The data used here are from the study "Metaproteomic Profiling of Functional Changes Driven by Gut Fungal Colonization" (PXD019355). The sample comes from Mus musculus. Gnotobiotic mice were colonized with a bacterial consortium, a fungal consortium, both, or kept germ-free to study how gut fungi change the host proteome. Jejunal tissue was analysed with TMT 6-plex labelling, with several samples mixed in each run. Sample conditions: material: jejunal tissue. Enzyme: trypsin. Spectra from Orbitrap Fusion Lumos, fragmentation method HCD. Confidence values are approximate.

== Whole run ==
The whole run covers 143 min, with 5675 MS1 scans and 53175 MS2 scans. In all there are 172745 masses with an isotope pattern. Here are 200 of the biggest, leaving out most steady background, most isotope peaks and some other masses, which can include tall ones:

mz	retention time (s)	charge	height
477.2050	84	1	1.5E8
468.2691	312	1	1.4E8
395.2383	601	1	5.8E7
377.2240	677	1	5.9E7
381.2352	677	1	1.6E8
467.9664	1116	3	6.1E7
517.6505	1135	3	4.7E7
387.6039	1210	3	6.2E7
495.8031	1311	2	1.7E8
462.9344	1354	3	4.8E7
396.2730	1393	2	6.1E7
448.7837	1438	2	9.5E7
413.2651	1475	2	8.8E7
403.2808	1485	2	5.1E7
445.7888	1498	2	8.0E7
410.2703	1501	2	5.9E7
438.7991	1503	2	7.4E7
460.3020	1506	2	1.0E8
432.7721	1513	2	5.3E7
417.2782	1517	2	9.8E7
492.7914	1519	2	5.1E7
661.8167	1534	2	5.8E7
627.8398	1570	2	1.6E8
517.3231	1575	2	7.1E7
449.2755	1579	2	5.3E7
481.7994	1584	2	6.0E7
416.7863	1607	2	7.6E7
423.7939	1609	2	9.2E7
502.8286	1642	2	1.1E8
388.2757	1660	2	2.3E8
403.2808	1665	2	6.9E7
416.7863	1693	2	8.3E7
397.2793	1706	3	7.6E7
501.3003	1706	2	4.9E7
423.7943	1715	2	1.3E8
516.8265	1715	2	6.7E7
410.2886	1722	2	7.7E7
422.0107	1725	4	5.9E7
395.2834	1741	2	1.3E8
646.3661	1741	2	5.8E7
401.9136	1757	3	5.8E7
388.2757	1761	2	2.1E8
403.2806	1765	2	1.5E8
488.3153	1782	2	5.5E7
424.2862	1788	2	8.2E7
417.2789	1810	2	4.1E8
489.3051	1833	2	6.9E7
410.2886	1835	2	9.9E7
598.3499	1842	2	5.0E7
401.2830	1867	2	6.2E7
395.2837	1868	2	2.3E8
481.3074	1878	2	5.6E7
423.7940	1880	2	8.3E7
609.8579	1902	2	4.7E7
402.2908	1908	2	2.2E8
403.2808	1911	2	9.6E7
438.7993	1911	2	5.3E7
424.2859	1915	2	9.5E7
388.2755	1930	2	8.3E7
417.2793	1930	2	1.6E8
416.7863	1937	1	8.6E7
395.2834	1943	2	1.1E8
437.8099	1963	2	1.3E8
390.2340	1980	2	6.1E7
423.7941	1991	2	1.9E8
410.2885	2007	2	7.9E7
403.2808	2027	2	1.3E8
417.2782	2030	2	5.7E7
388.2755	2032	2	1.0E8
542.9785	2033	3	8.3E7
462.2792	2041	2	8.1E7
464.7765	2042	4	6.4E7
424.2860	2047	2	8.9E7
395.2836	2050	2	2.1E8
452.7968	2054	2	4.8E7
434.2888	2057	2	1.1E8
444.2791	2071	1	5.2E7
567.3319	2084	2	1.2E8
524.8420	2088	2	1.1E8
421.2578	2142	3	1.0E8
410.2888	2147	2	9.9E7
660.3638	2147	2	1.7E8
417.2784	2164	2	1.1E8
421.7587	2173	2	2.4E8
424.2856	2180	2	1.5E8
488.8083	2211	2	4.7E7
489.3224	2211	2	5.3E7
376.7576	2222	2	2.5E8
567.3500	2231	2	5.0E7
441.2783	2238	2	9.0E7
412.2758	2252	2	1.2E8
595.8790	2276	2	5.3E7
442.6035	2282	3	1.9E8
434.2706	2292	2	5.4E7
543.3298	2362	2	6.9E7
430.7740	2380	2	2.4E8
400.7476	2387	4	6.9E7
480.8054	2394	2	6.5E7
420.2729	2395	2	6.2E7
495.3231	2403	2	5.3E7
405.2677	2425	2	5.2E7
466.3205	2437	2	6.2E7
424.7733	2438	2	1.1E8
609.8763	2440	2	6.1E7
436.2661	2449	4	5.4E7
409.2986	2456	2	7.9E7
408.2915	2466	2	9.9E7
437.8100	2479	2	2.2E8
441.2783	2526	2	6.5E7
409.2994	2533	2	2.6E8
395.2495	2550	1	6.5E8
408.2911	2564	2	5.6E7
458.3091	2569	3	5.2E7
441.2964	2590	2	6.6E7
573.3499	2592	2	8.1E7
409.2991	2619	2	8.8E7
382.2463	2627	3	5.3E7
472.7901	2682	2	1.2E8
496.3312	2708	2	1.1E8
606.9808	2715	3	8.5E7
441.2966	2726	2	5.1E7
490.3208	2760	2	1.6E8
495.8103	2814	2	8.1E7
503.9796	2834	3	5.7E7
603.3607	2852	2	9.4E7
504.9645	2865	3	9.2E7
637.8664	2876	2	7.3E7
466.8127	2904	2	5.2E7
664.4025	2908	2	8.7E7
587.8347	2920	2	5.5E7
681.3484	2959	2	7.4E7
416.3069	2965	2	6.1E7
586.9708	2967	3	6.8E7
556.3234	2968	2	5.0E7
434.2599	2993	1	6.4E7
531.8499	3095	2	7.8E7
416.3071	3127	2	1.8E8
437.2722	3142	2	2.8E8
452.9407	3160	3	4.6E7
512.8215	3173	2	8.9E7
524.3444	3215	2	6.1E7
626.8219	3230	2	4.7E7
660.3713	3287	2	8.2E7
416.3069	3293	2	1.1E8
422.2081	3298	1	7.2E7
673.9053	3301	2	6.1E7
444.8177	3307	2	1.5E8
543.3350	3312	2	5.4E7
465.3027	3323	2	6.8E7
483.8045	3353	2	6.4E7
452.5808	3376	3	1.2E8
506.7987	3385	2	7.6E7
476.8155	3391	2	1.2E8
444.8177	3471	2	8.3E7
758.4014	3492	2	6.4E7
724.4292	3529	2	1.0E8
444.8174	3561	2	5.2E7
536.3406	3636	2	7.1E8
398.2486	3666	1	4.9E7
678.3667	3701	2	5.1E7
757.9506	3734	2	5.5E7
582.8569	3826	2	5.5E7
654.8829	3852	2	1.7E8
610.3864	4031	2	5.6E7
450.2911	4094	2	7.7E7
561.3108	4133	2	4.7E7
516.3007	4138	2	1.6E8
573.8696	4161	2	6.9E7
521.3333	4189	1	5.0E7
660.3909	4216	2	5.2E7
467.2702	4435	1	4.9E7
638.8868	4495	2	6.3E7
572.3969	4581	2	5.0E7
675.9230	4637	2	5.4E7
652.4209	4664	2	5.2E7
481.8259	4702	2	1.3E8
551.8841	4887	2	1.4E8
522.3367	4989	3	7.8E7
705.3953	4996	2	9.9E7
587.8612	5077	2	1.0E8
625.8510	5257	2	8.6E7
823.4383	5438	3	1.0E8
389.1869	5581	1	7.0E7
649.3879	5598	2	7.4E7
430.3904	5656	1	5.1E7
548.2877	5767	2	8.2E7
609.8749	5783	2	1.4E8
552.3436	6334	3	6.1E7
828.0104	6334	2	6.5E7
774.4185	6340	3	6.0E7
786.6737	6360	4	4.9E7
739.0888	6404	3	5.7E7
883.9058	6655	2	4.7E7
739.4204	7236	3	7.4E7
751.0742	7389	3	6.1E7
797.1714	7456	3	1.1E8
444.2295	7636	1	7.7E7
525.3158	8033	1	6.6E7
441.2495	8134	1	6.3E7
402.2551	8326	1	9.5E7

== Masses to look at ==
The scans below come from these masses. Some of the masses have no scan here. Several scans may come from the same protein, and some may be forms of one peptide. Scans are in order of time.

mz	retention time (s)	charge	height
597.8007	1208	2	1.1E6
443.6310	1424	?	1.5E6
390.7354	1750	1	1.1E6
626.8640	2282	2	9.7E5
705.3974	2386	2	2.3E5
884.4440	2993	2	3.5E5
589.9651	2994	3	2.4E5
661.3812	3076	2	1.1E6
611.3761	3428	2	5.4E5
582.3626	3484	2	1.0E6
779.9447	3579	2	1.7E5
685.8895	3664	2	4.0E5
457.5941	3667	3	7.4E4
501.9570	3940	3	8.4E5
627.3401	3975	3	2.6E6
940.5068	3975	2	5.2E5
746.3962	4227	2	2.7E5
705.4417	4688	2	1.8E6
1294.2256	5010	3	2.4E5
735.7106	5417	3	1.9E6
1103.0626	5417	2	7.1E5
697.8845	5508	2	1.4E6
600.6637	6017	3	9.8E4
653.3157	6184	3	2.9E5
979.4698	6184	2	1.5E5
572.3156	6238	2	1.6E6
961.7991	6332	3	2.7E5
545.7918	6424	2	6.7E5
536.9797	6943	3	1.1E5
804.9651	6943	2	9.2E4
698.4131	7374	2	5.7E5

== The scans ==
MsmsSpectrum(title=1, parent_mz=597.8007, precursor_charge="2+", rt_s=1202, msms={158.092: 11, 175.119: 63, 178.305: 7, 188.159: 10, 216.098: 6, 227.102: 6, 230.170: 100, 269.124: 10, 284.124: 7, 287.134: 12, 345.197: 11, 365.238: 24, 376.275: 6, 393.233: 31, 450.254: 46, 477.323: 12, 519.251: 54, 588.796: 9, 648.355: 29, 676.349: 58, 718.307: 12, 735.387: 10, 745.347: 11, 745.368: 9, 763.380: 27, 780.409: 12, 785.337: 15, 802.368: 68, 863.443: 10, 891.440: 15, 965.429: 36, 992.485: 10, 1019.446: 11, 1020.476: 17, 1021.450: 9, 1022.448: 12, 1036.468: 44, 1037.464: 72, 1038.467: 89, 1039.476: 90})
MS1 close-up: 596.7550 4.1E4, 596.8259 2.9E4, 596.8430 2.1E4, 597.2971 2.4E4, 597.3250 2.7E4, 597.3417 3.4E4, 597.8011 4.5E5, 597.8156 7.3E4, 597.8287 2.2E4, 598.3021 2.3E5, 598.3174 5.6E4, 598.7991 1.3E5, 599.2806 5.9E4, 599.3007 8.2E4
Peaks accounted for:
175.119 → y1
519.251 → y4
745.347 → y6
802.368 → y7
393.233 → b1
450.254 → b2
676.349 → b4
763.380 → b5
891.440 → b6
1020.476 → b7
158.092 → y1-NH3
287.134 → y2-NH3
785.337 → y7-NH3
745.368 → b5-H2O
365.238 → a1
648.355 → a4
735.387 → a5
863.443 → a6
992.485 → a7
588.796 → precursor-H2O++
216.098 → int. SQ
227.102 → int. PE
284.124 → int. GPE
230.170 → cleaved tag
Matches:
  (+229.16)-YGPESQER [confident]
From: Ectonucleotide pyrophosphatase/phosphodiesterase family member 7 (Enpp7, Q3TIW9)

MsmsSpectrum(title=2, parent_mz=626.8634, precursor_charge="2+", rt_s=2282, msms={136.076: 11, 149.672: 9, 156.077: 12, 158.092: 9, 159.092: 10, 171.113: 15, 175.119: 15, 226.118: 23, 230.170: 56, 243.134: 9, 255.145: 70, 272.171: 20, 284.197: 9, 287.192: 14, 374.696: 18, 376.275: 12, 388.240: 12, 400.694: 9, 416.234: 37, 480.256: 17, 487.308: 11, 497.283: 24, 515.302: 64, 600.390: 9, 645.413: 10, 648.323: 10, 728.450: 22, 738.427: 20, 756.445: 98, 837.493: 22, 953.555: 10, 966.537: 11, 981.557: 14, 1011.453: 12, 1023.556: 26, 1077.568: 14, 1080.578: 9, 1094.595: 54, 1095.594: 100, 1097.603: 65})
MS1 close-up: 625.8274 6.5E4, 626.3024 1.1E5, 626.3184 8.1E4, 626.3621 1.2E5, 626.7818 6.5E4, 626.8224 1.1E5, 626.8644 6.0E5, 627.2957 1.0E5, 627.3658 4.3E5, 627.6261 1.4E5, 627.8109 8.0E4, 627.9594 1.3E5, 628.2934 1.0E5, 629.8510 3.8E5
Peaks accounted for:
175.119 → y1
272.171 → y2
497.283 → y4
738.427 → y6
837.493 → y7
966.537 → y8
287.192 → b1
416.234 → b2
515.302 → b3
756.445 → b5
981.557 → b7
158.092 → y1-NH3
255.145 → y2-NH3
480.256 → y4-NH3
388.240 → a2
487.308 → a3
728.450 → a5
953.555 → a7
226.118 → int. QP
230.170 → cleaved tag
Matches:
  (+229.16)-GEVLQPQPR [confident]
From: Catechol O-methyltransferase domain-containing protein 1 (Comtd1, Q8BIG7)

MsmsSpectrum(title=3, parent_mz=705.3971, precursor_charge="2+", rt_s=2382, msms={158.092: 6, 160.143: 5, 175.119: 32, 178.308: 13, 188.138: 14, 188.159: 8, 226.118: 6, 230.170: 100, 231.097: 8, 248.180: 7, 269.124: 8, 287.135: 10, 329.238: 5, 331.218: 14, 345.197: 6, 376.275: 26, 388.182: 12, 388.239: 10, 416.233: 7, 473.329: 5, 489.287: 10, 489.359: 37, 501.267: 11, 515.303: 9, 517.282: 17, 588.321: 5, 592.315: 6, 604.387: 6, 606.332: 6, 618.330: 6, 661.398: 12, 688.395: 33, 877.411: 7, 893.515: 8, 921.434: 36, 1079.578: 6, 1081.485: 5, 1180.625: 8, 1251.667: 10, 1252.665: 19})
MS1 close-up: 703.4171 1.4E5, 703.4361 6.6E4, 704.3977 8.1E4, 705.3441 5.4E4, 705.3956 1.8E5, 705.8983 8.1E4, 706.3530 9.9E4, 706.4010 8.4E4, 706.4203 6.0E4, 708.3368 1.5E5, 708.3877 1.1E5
Peaks accounted for:
376.275 → y1
489.359 → y2
604.387 → y3
893.515 → y6
1079.578 → y8
331.218 → b1
388.239 → b2
517.282 → b3
618.330 → b4
921.434 → b7
489.287 → a3
230.170 → cleaved tag
Matches:
  (+229.16)-TGETSTDLK(+229.16) [confident]
From: U5 small nuclear ribonucleoprotein 200 kDa helicase (Snrnp200, Q6P4T2)

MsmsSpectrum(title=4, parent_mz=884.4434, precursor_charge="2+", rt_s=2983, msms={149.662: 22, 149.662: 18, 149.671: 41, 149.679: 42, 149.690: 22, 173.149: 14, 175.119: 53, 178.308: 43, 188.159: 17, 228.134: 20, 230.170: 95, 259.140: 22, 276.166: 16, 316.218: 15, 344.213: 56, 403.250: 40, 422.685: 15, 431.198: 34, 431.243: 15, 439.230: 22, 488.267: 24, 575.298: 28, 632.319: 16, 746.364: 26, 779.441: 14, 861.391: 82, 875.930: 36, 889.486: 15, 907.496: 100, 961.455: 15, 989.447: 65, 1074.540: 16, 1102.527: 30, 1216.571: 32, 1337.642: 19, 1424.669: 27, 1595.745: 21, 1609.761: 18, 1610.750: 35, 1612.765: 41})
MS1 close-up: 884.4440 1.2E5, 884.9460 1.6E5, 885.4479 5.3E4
Peaks accounted for:
175.119 → y1
276.166 → y2
439.230 → y3
779.441 → y6
907.496 → y7
1337.642 → y12
1424.669 → y13
344.213 → b1
431.243 → b2
488.267 → b3
575.298 → b4
632.319 → b5
746.364 → b6
861.391 → b7
989.447 → b8
1102.527 → b9
1216.571 → b10
259.140 → y2-NH3
889.486 → y7-H2O
316.218 → a1
403.250 → a2
961.455 → a8
1074.540 → a9
875.930 → precursor-NH3++
228.134 → int. LN
230.170 → cleaved tag
Matches:
  (+229.16)-NSGSGNDQLNIYTR [confident]
From: Meprin A subunit beta (Mep1b, Q61847)

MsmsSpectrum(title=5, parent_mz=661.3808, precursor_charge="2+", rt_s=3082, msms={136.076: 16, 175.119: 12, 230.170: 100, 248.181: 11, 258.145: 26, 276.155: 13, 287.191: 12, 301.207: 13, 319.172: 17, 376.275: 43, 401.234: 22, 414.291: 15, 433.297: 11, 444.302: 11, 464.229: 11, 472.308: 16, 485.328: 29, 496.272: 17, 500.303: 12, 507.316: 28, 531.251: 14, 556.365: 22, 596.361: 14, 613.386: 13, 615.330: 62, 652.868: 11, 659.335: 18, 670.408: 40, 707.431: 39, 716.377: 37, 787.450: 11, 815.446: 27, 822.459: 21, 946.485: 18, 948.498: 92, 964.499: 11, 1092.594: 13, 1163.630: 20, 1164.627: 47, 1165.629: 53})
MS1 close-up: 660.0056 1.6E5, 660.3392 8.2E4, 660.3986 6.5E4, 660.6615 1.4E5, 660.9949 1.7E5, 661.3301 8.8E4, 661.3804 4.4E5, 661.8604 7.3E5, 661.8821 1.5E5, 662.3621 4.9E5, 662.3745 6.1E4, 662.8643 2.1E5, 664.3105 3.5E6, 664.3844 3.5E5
Peaks accounted for:
376.275 → y1
507.316 → y2
707.431 → y4
822.459 → y5
287.191 → b1
401.234 → b2
500.303 → b3
615.330 → b4
716.377 → b5
815.446 → b6
946.485 → b7
472.308 → a3
787.450 → a6
652.868 → precursor-NH3++
230.170 → cleaved tag
Matches:
  (+229.16)-GNVDTVMK(+229.16) [confident]
From: Ectonucleotide pyrophosphatase/phosphodiesterase family member 7 (Enpp7, Q3TIW9)

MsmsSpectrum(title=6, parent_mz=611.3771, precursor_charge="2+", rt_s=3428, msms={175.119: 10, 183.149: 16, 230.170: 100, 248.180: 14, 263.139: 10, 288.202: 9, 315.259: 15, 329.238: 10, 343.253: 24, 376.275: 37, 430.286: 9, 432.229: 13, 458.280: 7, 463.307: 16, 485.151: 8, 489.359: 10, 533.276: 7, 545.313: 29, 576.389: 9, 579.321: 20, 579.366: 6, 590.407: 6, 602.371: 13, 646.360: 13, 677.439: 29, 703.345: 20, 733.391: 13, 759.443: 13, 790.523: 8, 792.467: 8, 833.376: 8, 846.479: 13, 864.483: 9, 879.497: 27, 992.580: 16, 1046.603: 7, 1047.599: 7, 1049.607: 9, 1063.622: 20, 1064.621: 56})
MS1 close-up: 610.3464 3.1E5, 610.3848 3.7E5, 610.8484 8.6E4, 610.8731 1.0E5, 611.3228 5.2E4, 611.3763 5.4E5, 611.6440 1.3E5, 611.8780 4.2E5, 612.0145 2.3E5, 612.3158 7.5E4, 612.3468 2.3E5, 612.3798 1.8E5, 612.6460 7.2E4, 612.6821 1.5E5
Peaks accounted for:
376.275 → y1
489.359 → y2
590.407 → y3
677.439 → y4
792.467 → y5
879.497 → y6
343.253 → b1
430.286 → b2
545.313 → b3
733.391 → b5
846.479 → b6
315.259 → a1
602.371 → precursor-H2O++
230.170 → cleaved tag
Matches:
  (+229.16)-LSDSTLK(+229.16) [probable]
From: U5 small nuclear ribonucleoprotein 200 kDa helicase (Snrnp200, Q6P4T2)

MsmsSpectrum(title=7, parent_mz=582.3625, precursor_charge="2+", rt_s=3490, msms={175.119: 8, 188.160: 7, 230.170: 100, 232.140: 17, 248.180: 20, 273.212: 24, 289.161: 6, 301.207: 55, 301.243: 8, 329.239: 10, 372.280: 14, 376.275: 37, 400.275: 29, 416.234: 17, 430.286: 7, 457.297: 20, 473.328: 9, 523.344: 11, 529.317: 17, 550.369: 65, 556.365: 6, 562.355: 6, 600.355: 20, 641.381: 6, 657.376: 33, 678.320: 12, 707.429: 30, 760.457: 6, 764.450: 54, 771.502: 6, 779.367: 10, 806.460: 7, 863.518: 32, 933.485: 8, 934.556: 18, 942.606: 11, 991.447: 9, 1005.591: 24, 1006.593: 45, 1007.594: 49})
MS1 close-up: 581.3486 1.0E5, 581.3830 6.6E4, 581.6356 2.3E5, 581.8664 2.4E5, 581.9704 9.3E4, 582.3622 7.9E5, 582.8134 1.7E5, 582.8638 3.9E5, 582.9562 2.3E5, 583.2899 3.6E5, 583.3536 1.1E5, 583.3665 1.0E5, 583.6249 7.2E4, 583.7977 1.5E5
Peaks accounted for:
376.275 → y1
523.344 → y2
707.429 → y4
764.450 → y5
863.518 → y6
301.207 → b1
400.275 → b2
457.297 → b3
641.381 → b5
273.212 → a1
372.280 → a2
230.170 → cleaved tag
Matches:
  (+229.16)-AVGPSFK(+229.16) [confident]
From: Ectonucleotide pyrophosphatase/phosphodiesterase family member 7 (Enpp7, Q3TIW9)

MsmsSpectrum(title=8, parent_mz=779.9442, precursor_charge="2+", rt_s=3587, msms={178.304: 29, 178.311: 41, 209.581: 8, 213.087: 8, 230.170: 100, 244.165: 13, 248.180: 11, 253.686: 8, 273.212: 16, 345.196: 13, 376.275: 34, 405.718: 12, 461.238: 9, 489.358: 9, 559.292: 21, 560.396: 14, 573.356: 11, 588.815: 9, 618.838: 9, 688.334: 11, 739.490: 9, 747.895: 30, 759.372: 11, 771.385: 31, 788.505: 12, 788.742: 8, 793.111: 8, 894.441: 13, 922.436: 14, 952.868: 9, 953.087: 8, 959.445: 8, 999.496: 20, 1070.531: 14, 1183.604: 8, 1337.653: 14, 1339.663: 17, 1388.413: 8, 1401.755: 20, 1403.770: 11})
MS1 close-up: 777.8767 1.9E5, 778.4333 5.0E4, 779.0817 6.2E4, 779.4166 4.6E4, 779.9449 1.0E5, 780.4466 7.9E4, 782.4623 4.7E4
Peaks accounted for:
376.275 → y1
489.358 → y2
560.396 → y3
788.505 → y5
771.385 → b7
999.496 → b9
1070.531 → b10
1183.604 → b11
230.170 → cleaved tag
Matches:
  (+229.16)-GGPSAGDVEAIK(+229.16) [likely]
From: U2 small nuclear ribonucleoprotein A' (Snrpa1, P57784), if the peptide is right

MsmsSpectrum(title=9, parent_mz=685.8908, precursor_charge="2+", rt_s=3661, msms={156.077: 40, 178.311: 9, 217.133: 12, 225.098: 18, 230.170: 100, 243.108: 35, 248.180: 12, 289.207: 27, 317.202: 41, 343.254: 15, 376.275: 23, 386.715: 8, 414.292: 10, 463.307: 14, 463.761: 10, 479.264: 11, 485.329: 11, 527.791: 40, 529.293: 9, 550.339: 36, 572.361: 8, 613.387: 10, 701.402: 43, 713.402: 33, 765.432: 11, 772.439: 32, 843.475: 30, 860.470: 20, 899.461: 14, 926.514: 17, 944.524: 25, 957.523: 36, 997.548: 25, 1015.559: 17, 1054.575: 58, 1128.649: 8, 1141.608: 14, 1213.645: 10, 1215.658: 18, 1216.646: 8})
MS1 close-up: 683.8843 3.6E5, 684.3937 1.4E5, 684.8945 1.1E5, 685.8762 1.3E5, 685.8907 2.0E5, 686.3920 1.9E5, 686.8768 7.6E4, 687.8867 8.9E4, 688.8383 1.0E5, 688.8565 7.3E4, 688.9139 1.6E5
Peaks accounted for:
376.275 → y1
463.307 → y2
550.339 → y3
713.402 → y4
860.470 → y5
957.523 → y6
479.264 → y6++
1054.575 → y7
527.791 → y7++
317.202 → b1
289.207 → a1
230.170 → cleaved tag
Matches:
  (+229.16)-SPPFYSSK(+229.16) [confident]
From: Meprin A subunit beta (Mep1b, Q61847)

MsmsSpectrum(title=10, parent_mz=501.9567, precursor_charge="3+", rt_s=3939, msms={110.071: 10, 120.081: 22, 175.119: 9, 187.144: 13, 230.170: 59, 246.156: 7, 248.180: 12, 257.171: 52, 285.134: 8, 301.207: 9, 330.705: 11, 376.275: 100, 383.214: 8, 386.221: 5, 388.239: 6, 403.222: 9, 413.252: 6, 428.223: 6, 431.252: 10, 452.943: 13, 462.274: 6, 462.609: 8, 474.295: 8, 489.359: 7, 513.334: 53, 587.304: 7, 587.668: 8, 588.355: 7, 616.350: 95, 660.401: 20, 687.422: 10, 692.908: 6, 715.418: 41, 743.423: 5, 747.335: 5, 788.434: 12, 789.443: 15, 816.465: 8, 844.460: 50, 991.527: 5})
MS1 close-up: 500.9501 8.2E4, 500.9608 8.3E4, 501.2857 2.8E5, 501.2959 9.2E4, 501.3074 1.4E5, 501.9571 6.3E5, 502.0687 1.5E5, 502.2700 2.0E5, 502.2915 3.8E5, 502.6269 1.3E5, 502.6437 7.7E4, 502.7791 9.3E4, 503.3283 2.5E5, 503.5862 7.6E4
Peaks accounted for:
376.275 → y1
513.334 → y2
257.171 → y2++
660.401 → y3
330.705 → y3++
789.443 → y4
301.207 → b1
388.239 → b2
616.350 → b4
715.418 → b5
844.460 → b6
991.527 → b7
386.221 → y4-H2O++
588.355 → a4
687.422 → a5
816.465 → a6
285.134 → int. FH
110.071 → Imm-H
120.081 → Imm-F
230.170 → cleaved tag
Matches:
  (+229.16)-ASDLVEFHK(+229.16) [confident]
From: Ectonucleotide pyrophosphatase/phosphodiesterase family member 7 (Enpp7, Q3TIW9)

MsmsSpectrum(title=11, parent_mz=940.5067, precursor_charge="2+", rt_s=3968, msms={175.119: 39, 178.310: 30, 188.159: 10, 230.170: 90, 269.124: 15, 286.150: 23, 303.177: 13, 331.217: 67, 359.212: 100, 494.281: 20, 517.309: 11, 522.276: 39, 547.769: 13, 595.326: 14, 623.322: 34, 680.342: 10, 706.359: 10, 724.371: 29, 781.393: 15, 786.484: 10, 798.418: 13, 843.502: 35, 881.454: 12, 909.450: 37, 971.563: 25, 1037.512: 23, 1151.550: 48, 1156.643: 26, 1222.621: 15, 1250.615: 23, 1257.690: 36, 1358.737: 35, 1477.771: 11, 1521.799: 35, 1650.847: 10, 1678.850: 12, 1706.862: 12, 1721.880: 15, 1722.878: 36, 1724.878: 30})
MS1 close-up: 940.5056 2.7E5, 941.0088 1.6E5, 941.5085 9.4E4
Peaks accounted for:
175.119 → y1
303.177 → y2
517.309 → y4
786.484 → y7
843.502 → y8
971.563 → y9
1156.643 → y11
1257.690 → y12
1358.737 → y13
1521.799 → y14
359.212 → b1
522.276 → b2
623.322 → b3
724.371 → b4
781.393 → b5
909.450 → b6
1037.512 → b7
1151.550 → b9
1250.615 → b10
286.150 → y2-NH3
706.359 → b4-H2O
331.217 → a1
494.281 → a2
595.326 → a3
881.454 → a6
1222.621 → a10
230.170 → cleaved tag
Matches:
  (+229.16)-EYTTGQQGGVLTLQR [confident]
From: Meprin A subunit beta (Mep1b, Q61847)

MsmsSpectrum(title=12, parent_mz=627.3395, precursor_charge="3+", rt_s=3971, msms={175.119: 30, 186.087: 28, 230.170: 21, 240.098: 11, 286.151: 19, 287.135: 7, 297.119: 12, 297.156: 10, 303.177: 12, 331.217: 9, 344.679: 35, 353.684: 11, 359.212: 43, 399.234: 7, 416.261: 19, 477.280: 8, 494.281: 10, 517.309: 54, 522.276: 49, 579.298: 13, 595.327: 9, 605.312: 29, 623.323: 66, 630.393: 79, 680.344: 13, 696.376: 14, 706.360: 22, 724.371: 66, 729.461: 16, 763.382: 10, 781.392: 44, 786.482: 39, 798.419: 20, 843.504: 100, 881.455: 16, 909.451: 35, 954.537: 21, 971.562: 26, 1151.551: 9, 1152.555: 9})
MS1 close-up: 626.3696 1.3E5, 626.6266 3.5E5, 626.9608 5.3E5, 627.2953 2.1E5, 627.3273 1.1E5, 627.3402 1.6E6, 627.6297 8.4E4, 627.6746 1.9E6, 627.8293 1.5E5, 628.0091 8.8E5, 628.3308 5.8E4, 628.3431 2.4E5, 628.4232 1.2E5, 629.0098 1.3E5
Same neutral mass as scan 11, in a different charge state and at about the same time. Shared peaks include that scan's b6, b9, y1, y2, y4, y7, y8 and y9.
Peaks accounted for:
175.119 → y1
303.177 → y2
416.261 → y3
517.309 → y4
630.393 → y5
729.461 → y6
786.482 → y7
843.504 → y8
971.562 → y9
359.212 → b1
522.276 → b2
623.323 → b3
724.371 → b4
781.392 → b5
909.451 → b6
1151.551 → b9
286.151 → y2-NH3
399.234 → y3-NH3
954.537 → y9-NH3
477.280 → y9-H2O++
605.312 → b3-H2O
706.360 → b4-H2O
763.382 → b5-H2O
331.217 → a1
494.281 → a2
595.327 → a3
696.376 → a4
881.455 → a6
186.087 → int. GQ
287.135 → int. TGQ
230.170 → cleaved tag
1152.555 → b9 isotope
Matches:
  (+229.16)-EYTTGQQGGVLTLQR [confident]
From: Meprin A subunit beta (Mep1b, Q61847)

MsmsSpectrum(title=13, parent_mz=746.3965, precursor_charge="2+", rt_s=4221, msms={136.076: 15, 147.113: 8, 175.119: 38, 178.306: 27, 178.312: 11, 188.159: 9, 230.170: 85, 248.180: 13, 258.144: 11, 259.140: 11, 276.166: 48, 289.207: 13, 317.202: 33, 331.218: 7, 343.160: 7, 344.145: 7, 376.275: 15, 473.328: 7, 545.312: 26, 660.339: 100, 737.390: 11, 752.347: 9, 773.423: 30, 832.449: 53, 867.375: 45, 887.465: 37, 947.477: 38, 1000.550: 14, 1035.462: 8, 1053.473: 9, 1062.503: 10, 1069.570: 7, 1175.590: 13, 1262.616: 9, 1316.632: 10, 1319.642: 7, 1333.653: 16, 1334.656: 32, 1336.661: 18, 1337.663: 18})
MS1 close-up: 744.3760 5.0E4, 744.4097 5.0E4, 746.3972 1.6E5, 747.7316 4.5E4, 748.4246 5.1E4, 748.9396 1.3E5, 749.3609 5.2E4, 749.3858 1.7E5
Peaks accounted for:
175.119 → y1
276.166 → y2
832.449 → y7
947.477 → y8
1062.503 → y9
1175.590 → y10
317.202 → b1
545.312 → b3
660.339 → b4
773.423 → b5
887.465 → b6
1000.550 → b7
259.140 → y2-NH3
1069.570 → b8-H2O
289.207 → a1
737.390 → precursor-H2O++
343.160 → int. DIN
344.145 → int. IDD
230.170 → cleaved tag
Matches:
  (+229.16)-SIDDINLSETR [confident]
From: Meprin A subunit beta (Mep1b, Q61847)

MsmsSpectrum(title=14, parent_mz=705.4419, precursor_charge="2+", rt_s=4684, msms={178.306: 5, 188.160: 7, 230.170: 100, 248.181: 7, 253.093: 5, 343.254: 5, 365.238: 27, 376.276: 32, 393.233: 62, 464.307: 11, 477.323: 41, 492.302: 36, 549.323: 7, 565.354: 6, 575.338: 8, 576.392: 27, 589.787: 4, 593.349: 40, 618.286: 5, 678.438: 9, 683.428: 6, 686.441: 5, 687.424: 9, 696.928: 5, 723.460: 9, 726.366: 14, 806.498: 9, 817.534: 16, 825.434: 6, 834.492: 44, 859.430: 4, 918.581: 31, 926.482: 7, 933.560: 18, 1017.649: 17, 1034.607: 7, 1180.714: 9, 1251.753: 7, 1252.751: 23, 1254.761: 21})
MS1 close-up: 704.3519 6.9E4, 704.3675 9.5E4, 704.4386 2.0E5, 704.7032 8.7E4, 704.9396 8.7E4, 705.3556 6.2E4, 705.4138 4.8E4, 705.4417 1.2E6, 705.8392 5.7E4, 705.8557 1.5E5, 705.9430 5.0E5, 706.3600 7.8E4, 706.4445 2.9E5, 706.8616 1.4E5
Peaks accounted for:
376.276 → y1
477.323 → y2
576.392 → y3
817.534 → y5
918.581 → y6
1017.649 → y7
393.233 → b1
492.302 → b2
593.349 → b3
834.492 → b5
933.560 → b6
1034.607 → b7
686.441 → y4-H2O
687.424 → y4-NH3
575.338 → b3-H2O
365.238 → a1
464.307 → a2
565.354 → a3
806.498 → a5
696.928 → precursor-NH3++
230.170 → cleaved tag
Matches:
  (+229.16)-YVTLQVTK(+229.16) [confident]
From: Meprin A subunit beta (Mep1b, Q61847)

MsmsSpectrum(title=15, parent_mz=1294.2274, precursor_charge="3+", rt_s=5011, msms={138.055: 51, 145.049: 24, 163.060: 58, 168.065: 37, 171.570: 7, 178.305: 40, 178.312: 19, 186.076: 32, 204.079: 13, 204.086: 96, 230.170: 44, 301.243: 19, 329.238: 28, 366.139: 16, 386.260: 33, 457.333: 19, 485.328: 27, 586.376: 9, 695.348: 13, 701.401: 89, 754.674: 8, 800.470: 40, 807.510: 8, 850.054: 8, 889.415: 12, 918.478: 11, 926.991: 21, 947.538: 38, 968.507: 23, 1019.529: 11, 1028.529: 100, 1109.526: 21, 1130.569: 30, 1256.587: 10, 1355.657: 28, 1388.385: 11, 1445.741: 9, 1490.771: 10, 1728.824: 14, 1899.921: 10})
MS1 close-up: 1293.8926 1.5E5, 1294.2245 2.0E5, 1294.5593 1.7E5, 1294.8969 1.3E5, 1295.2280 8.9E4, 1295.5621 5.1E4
Peaks accounted for:
695.348 → y6
329.238 → b1
386.260 → b2
485.328 → b3
586.376 → b4
701.401 → b5
800.470 → b6
947.538 → b7
889.415 → y8-NH3
301.243 → a1
457.333 → a3
138.055 → oxonium HexNAc fragment
168.065 → oxonium HexNAc-2H2O
186.076 → oxonium HexNAc-H2O
204.086 → oxonium HexNAc
366.139 → oxonium HexHexNAc
926.991 → Y0++
1028.529 → Y1++
230.170 → cleaved tag
Matches:
  (+229.16)-VGVTDVFPN(+2026.69)GTQFSR at M+1 [probable]
From: Meprin A subunit beta (Mep1b, Q61847)

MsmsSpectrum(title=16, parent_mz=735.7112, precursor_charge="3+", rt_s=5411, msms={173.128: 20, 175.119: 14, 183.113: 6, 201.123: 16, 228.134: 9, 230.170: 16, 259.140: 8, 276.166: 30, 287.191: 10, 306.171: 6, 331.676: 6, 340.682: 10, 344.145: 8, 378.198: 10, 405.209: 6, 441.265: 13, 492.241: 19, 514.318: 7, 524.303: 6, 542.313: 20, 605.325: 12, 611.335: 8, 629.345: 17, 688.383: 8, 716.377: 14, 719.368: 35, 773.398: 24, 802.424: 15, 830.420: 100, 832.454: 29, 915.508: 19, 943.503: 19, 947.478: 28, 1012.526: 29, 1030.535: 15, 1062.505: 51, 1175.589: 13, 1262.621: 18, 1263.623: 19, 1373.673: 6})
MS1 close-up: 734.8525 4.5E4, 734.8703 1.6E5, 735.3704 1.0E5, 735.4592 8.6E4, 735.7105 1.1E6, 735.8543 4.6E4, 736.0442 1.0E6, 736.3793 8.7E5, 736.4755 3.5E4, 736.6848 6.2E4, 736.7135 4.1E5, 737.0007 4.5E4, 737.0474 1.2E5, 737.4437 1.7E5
Compared with scan 13, this peptide measures about 713.33 Da heavier. Recurring here: scan 13's y1, y2, y7, y8, y9 and y10. Moved by the same mass: that scan's b1 to 1030.535 (b10 here), b4 to 1373.673 (b13 here).
Peaks accounted for:
175.119 → y1
276.166 → y2
405.209 → y3
492.241 → y4
605.325 → y5
719.368 → y6
832.454 → y7
947.478 → y8
1062.505 → y9
1175.589 → y10
1262.621 → y11
287.191 → b1
441.265 → b3
542.313 → b4
629.345 → b5
716.377 → b6
773.398 → b7
830.420 → b8
943.503 → b9
1030.535 → b10
1373.673 → b13
259.140 → y2-NH3
524.303 → b4-H2O
611.335 → b5-H2O
1012.526 → b10-H2O
514.318 → a4
688.383 → a6
802.424 → a8
915.508 → a9
173.128 → int. LS-CO
183.113 → int. LS-H2O
201.123 → int. LS
228.134 → int. IN
344.145 → int. IDD
230.170 → cleaved tag
1263.623 → y11 isotope
Matches:
  (+229.16)-GPGTSSGGLSIDDINLSETR [confident]
From: Meprin A subunit beta (Mep1b, Q61847)

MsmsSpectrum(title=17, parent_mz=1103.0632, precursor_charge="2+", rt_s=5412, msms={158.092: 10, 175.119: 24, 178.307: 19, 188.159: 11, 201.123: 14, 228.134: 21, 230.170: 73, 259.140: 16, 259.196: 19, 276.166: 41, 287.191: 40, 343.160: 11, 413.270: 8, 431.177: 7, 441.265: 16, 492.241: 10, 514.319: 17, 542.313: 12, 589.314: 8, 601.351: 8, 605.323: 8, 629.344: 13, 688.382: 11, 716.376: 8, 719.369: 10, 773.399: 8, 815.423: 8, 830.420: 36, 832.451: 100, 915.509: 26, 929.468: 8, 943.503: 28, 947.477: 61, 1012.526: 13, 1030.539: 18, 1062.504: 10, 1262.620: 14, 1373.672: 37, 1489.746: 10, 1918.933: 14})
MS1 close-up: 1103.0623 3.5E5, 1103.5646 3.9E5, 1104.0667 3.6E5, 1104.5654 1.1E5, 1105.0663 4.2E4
Same neutral mass as scan 16, in a different charge state and at about the same time. The peaks in common include scan 16's y2, y4, y5, y6, y7, y8, y9 and y11.
Peaks accounted for:
175.119 → y1
276.166 → y2
492.241 → y4
605.323 → y5
719.369 → y6
832.451 → y7
947.477 → y8
1062.504 → y9
1262.620 → y11
1489.746 → y14
1918.933 → y19
287.191 → b1
441.265 → b3
542.313 → b4
629.344 → b5
716.376 → b6
773.399 → b7
830.420 → b8
943.503 → b9
1030.539 → b10
1373.672 → b13
158.092 → y1-NH3
259.140 → y2-NH3
815.423 → y7-NH3
929.468 → y8-H2O
1012.526 → b10-H2O
259.196 → a1
413.270 → a3
514.319 → a4
601.351 → a5
688.382 → a6
915.509 → a9
201.123 → int. LS
228.134 → int. IN
343.160 → int. DIN
431.177 → int. SIDD
230.170 → cleaved tag
Matches:
  (+229.16)-GPGTSSGGLSIDDINLSETR [confident]
From: Meprin A subunit beta (Mep1b, Q61847)

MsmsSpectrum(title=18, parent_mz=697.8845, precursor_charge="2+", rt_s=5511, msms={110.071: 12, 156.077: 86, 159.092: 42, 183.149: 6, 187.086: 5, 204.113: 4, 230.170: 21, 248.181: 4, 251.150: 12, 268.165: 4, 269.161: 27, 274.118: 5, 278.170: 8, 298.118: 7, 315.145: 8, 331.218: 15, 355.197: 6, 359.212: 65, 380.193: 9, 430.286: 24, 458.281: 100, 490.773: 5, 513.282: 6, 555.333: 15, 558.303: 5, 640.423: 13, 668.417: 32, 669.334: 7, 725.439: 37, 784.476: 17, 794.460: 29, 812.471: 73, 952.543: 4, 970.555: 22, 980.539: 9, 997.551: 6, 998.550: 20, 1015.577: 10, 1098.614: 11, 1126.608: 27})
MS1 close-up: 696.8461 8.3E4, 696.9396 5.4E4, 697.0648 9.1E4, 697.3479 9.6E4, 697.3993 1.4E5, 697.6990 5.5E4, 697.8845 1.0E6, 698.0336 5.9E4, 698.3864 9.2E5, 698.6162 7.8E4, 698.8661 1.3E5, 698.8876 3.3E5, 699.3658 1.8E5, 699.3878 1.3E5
Peaks accounted for:
156.077 → y1
269.161 → y2
359.212 → b1
458.281 → b2
555.333 → b3
668.417 → b4
725.439 → b5
812.471 → b6
998.550 → b7
1126.608 → b8
251.150 → y2-H2O
380.193 → y3-NH3
794.460 → b6-H2O
980.539 → b7-H2O
331.218 → a1
430.286 → a2
640.423 → a4
784.476 → a6
970.555 → a7
1098.614 → a8
268.165 → int. PIG
274.118 → int. SW
315.145 → int. WQ
355.197 → int. PIGS
669.334 → int. PIGSWQ
110.071 → Imm-H
159.092 → Imm-W
230.170 → cleaved tag
Matches:
  (+229.16)-EVPIGSWQLH [confident]
From: Meprin A subunit beta (Mep1b, Q61847)

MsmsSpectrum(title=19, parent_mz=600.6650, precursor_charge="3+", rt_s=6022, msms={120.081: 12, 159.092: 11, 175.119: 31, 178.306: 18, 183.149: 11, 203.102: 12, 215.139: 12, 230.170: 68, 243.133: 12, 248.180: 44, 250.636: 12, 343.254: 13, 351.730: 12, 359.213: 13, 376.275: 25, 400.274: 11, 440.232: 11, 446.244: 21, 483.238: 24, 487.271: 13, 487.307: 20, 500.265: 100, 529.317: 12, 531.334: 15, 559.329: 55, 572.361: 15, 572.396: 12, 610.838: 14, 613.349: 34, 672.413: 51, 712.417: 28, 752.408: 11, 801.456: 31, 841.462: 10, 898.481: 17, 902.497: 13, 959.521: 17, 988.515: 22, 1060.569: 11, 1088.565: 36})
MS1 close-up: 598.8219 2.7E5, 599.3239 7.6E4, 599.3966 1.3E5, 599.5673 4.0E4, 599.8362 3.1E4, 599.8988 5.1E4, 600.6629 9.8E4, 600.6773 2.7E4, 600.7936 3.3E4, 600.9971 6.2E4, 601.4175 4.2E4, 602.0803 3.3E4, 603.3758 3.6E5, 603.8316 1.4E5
Peaks accounted for:
175.119 → y1
500.265 → y4
250.636 → y4++
613.349 → y5
712.417 → y6
841.462 → y7
898.481 → y8
446.244 → b2
559.329 → b3
672.413 → b4
801.456 → b5
902.497 → b6
959.521 → b7
1088.565 → b8
483.238 → y4-NH3
531.334 → a3
1060.569 → a8
215.139 → int. TI
243.133 → int. LE
230.170 → cleaved tag
Matches:
  (+229.16)-DTILETGEVIPPMR [confident]
From: NADH dehydrogenase [ubiquinone] 1 beta subcomplex subunit 6 (Ndufb6, Q3UIU2)

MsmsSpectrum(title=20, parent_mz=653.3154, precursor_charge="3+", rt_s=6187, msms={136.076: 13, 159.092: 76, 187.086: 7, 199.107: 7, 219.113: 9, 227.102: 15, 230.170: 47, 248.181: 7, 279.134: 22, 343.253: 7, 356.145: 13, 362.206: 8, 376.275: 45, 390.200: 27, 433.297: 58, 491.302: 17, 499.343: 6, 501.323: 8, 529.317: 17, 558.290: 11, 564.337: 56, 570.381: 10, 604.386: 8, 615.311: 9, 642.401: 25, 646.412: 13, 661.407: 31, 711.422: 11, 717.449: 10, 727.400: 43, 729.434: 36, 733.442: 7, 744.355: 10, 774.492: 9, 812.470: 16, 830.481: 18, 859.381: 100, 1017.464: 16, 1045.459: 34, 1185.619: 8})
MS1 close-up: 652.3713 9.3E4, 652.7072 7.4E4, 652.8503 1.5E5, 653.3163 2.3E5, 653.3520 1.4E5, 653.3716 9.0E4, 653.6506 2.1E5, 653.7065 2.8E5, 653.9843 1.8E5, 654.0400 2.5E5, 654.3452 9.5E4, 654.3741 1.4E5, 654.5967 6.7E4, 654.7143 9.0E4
Peaks accounted for:
376.275 → y1
433.297 → y2
564.337 → y3
727.400 → y4
390.200 → b1
558.290 → b3
615.311 → b4
744.355 → b5
859.381 → b6
1045.459 → b7
362.206 → a1
1017.464 → a7
136.076 → Imm-Y
159.092 → Imm-W
230.170 → cleaved tag
Matches:
  (+229.16)-C(+57.02)PAGEDWWYMGK(+229.16) [confident]
From: Meprin A subunit beta (Mep1b, Q61847)

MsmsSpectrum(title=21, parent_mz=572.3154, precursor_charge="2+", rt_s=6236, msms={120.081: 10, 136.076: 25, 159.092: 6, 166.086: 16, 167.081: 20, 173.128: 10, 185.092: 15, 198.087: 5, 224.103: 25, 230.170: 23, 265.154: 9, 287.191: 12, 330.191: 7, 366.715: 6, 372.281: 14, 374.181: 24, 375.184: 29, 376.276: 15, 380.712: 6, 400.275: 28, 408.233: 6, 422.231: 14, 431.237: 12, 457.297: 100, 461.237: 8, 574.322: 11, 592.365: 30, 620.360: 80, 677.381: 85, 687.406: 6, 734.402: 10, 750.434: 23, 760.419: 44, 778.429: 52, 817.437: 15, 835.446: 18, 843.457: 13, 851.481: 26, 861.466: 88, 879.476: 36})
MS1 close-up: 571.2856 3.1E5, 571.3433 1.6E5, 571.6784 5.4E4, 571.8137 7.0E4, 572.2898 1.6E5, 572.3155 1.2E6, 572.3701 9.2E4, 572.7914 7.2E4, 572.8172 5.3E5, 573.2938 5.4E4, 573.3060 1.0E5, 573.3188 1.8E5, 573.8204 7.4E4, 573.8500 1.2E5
Peaks accounted for:
166.086 → y1
265.154 → y2
287.191 → b1
400.275 → b2
457.297 → b3
620.360 → b4
677.381 → b5
778.429 → b6
879.476 → b7
760.419 → b6-H2O
861.466 → b7-H2O
372.281 → a2
592.365 → a4
750.434 → a6
851.481 → a7
120.081 → Imm-F
136.076 → Imm-Y
230.170 → cleaved tag
Matches:
  (+229.16)-GIGYGTTVF [confident]
From: Meprin A subunit beta (Mep1b, Q61847)

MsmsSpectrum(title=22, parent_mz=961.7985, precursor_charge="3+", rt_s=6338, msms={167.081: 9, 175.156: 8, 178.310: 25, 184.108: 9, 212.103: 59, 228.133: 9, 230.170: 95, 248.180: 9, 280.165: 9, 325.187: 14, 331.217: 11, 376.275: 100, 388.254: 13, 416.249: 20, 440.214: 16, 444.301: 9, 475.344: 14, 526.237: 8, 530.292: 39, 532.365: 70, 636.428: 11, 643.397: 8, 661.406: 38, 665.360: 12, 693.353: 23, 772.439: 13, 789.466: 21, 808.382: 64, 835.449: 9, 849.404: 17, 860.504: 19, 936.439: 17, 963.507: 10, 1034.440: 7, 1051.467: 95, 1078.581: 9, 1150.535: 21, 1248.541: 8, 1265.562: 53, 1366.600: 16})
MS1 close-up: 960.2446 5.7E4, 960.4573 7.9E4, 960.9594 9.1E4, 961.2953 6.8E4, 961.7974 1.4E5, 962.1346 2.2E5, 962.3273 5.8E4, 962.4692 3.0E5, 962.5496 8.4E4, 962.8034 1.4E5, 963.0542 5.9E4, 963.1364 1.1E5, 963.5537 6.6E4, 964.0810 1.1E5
Peaks accounted for:
376.275 → y1
475.344 → y2
532.365 → y3
661.406 → y4
789.466 → y5
860.504 → y6
1078.581 → y8
416.249 → b1
530.292 → b2
693.353 → b3
808.382 → b4
936.439 → b5
1051.467 → b6
1150.535 → b7
1265.562 → b8
1366.600 → b9
643.397 → y4-H2O
772.439 → y5-NH3
1034.440 → b6-NH3
1248.541 → b8-NH3
388.254 → a1
665.360 → a3
184.108 → int. PN-CO
212.103 → int. PN
228.133 → int. NL
325.187 → int. PNL
440.214 → int. PNLD
230.170 → cleaved tag
Matches:
  (+229.16)-WNYDQDVDTPNLDSMAQEGVK(+229.16) [confident]
From: Ectonucleotide pyrophosphatase/phosphodiesterase family member 7 (Enpp7, Q3TIW9)

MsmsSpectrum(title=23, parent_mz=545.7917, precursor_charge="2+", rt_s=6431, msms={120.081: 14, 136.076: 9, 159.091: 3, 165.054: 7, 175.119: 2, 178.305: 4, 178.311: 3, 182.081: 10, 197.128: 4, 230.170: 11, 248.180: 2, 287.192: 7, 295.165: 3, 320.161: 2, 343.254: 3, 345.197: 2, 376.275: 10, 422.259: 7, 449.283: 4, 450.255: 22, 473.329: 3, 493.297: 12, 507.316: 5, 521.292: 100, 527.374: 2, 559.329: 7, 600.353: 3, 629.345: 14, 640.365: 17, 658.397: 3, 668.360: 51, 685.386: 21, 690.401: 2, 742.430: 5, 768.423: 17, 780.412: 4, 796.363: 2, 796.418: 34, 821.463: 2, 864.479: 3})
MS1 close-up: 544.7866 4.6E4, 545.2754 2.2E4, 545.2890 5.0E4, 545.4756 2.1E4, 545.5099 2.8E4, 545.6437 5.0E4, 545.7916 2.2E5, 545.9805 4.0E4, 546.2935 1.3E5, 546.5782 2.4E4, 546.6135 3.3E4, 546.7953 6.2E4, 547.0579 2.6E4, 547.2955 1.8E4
Peaks accounted for:
182.081 → y1
295.165 → y2
287.192 → b1
450.255 → b2
521.292 → b3
668.360 → b4
796.418 → b5
422.259 → a2
493.297 → a3
640.365 → a4
768.423 → a5
120.081 → Imm-F
136.076 → Imm-Y
230.170 → cleaved tag
Matches:
  (+229.16)-GYAFQIY [confident]
From: Meprin A subunit beta (Mep1b, Q61847)

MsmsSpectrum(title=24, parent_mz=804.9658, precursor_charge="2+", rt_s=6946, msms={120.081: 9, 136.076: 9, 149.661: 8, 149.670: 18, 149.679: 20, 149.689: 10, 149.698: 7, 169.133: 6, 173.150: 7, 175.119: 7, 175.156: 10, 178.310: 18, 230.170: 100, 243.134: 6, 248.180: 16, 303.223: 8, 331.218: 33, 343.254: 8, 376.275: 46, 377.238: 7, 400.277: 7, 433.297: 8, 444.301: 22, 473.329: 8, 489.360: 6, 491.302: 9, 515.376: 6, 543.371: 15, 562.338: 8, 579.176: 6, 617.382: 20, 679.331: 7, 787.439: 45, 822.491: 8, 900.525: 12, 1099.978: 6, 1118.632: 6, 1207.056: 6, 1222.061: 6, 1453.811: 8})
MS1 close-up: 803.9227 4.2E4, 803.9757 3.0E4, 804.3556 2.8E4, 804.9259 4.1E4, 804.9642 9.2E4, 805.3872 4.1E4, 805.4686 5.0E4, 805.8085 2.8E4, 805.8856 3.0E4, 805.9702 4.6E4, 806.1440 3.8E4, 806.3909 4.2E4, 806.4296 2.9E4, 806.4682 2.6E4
Peaks accounted for:
376.275 → y1
491.302 → y2
562.338 → y3
822.491 → y5
331.218 → b1
444.301 → b2
543.371 → b3
787.439 → b5
900.525 → b6
1118.632 → b8
303.223 → a1
515.376 → a3
120.081 → Imm-F
230.170 → cleaved tag
Matches:
  (+229.16)-TLVEDLFADK(+229.16) [confident]
From: U5 small nuclear ribonucleoprotein 200 kDa helicase (Snrnp200, Q6P4T2)

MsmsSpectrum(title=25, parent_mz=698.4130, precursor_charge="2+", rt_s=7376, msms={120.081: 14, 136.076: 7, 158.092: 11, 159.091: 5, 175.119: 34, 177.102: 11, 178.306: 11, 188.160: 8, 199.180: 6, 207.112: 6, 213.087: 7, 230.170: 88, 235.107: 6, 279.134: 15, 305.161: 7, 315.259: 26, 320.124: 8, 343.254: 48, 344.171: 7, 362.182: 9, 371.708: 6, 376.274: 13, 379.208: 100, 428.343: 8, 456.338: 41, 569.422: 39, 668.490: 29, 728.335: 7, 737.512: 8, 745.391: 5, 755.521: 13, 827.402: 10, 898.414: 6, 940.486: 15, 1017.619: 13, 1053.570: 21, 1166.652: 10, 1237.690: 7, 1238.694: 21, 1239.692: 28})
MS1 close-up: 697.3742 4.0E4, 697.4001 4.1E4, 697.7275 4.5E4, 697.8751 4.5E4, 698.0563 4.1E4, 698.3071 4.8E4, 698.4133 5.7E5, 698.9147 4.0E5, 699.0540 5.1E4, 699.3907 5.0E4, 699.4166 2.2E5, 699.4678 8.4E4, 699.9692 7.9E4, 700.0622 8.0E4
Peaks accounted for:
175.119 → y1
379.208 → y3
728.335 → y6
827.402 → y7
940.486 → y8
1053.570 → y9
343.254 → b1
456.338 → b2
569.422 → b3
668.490 → b4
755.521 → b5
1017.619 → b7
158.092 → y1-NH3
305.161 → y2-NH3
362.182 → y3-NH3
737.512 → b5-H2O
315.259 → a1
428.343 → a2
207.112 → int. SF-CO
235.107 → int. SF
320.124 → int. FDG
120.081 → Imm-F
230.170 → cleaved tag
Matches:
  (+229.16)-LLLVSFDGFR [confident]
From: Ectonucleotide pyrophosphatase/phosphodiesterase family member 7 (Enpp7, Q3TIW9) (or a close relative)

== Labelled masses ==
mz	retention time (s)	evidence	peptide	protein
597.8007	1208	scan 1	(+229.16)-YGPESQER	Enpp7
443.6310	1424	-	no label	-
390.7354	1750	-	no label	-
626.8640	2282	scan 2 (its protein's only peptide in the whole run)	(+229.16)-GEVLQPQPR	Comtd1 (rests on one peptide)
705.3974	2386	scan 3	(+229.16)-TGETSTDLK(+229.16)	Snrnp200
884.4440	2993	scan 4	(+229.16)-NSGSGNDQLNIYTR	Mep1b
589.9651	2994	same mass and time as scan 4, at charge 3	(+229.16)-NSGSGNDQLNIYTR	Mep1b
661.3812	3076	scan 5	(+229.16)-GNVDTVMK(+229.16)	Enpp7
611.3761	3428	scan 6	(+229.16)-LSDSTLK(+229.16)	Snrnp200
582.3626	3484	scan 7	(+229.16)-AVGPSFK(+229.16)	Enpp7
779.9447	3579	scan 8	(+229.16)-GGPSAGDVEAIK(+229.16) (uncertain)	Snrpa1, if the peptide is right
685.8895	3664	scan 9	(+229.16)-SPPFYSSK(+229.16)	Mep1b
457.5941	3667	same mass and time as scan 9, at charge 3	(+229.16)-SPPFYSSK(+229.16)	Mep1b
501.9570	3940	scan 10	(+229.16)-ASDLVEFHK(+229.16)	Enpp7
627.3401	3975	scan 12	(+229.16)-EYTTGQQGGVLTLQR	Mep1b
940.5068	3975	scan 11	(+229.16)-EYTTGQQGGVLTLQR	Mep1b
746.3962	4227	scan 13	(+229.16)-SIDDINLSETR	Mep1b
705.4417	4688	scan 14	(+229.16)-YVTLQVTK(+229.16)	Mep1b
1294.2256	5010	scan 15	(+229.16)-VGVTDVFPN(+2026.69)GTQFSR at M+1	Mep1b
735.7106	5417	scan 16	(+229.16)-GPGTSSGGLSIDDINLSETR	Mep1b
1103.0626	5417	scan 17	(+229.16)-GPGTSSGGLSIDDINLSETR	Mep1b
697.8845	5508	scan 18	(+229.16)-EVPIGSWQLH	Mep1b
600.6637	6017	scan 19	(+229.16)-DTILETGEVIPPMR	Ndufb6
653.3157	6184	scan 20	(+229.16)-C(+57.02)PAGEDWWYMGK(+229.16)	Mep1b
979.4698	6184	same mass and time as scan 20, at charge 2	(+229.16)-C(+57.02)PAGEDWWYMGK(+229.16)	Mep1b
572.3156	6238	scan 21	(+229.16)-GIGYGTTVF	Mep1b
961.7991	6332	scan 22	(+229.16)-WNYDQDVDTPNLDSMAQEGVK(+229.16)	Enpp7
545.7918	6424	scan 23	(+229.16)-GYAFQIY	Mep1b
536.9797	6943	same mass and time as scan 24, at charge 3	(+229.16)-TLVEDLFADK(+229.16)	Snrnp200
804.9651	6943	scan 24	(+229.16)-TLVEDLFADK(+229.16)	Snrnp200
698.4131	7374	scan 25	(+229.16)-LLLVSFDGFR	Enpp7 (or a close relative)

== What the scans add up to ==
- Scans 1, 5, 7, 10, 22 and 25: 6 peptides of Ectonucleotide pyrophosphatase/phosphodiesterase family member 7 (Enpp7, Q3TIW9). These scans cover residues 30-60, 171-178, 202-209, 253-261 and 365-371 of its 439 residues. 1 of the peptides could also come from a close relative.
- Scans 3, 6 and 24: 3 peptides of U5 small nuclear ribonucleoprotein 200 kDa helicase (Snrnp200, Q6P4T2). These scans cover residues 795-804, 1409-1417 and 1604-1610 of its 2136 residues.
- Scans 4, 9, 11, 12, 13, 14, 15, 16, 17, 18, 20, 21 and 23: 11 peptides of Meprin A subunit beta (Mep1b, Q61847). These scans cover residues 348-376, 380-397, 408-427, 451-465, 540-563 and 633-644 of its 704 residues.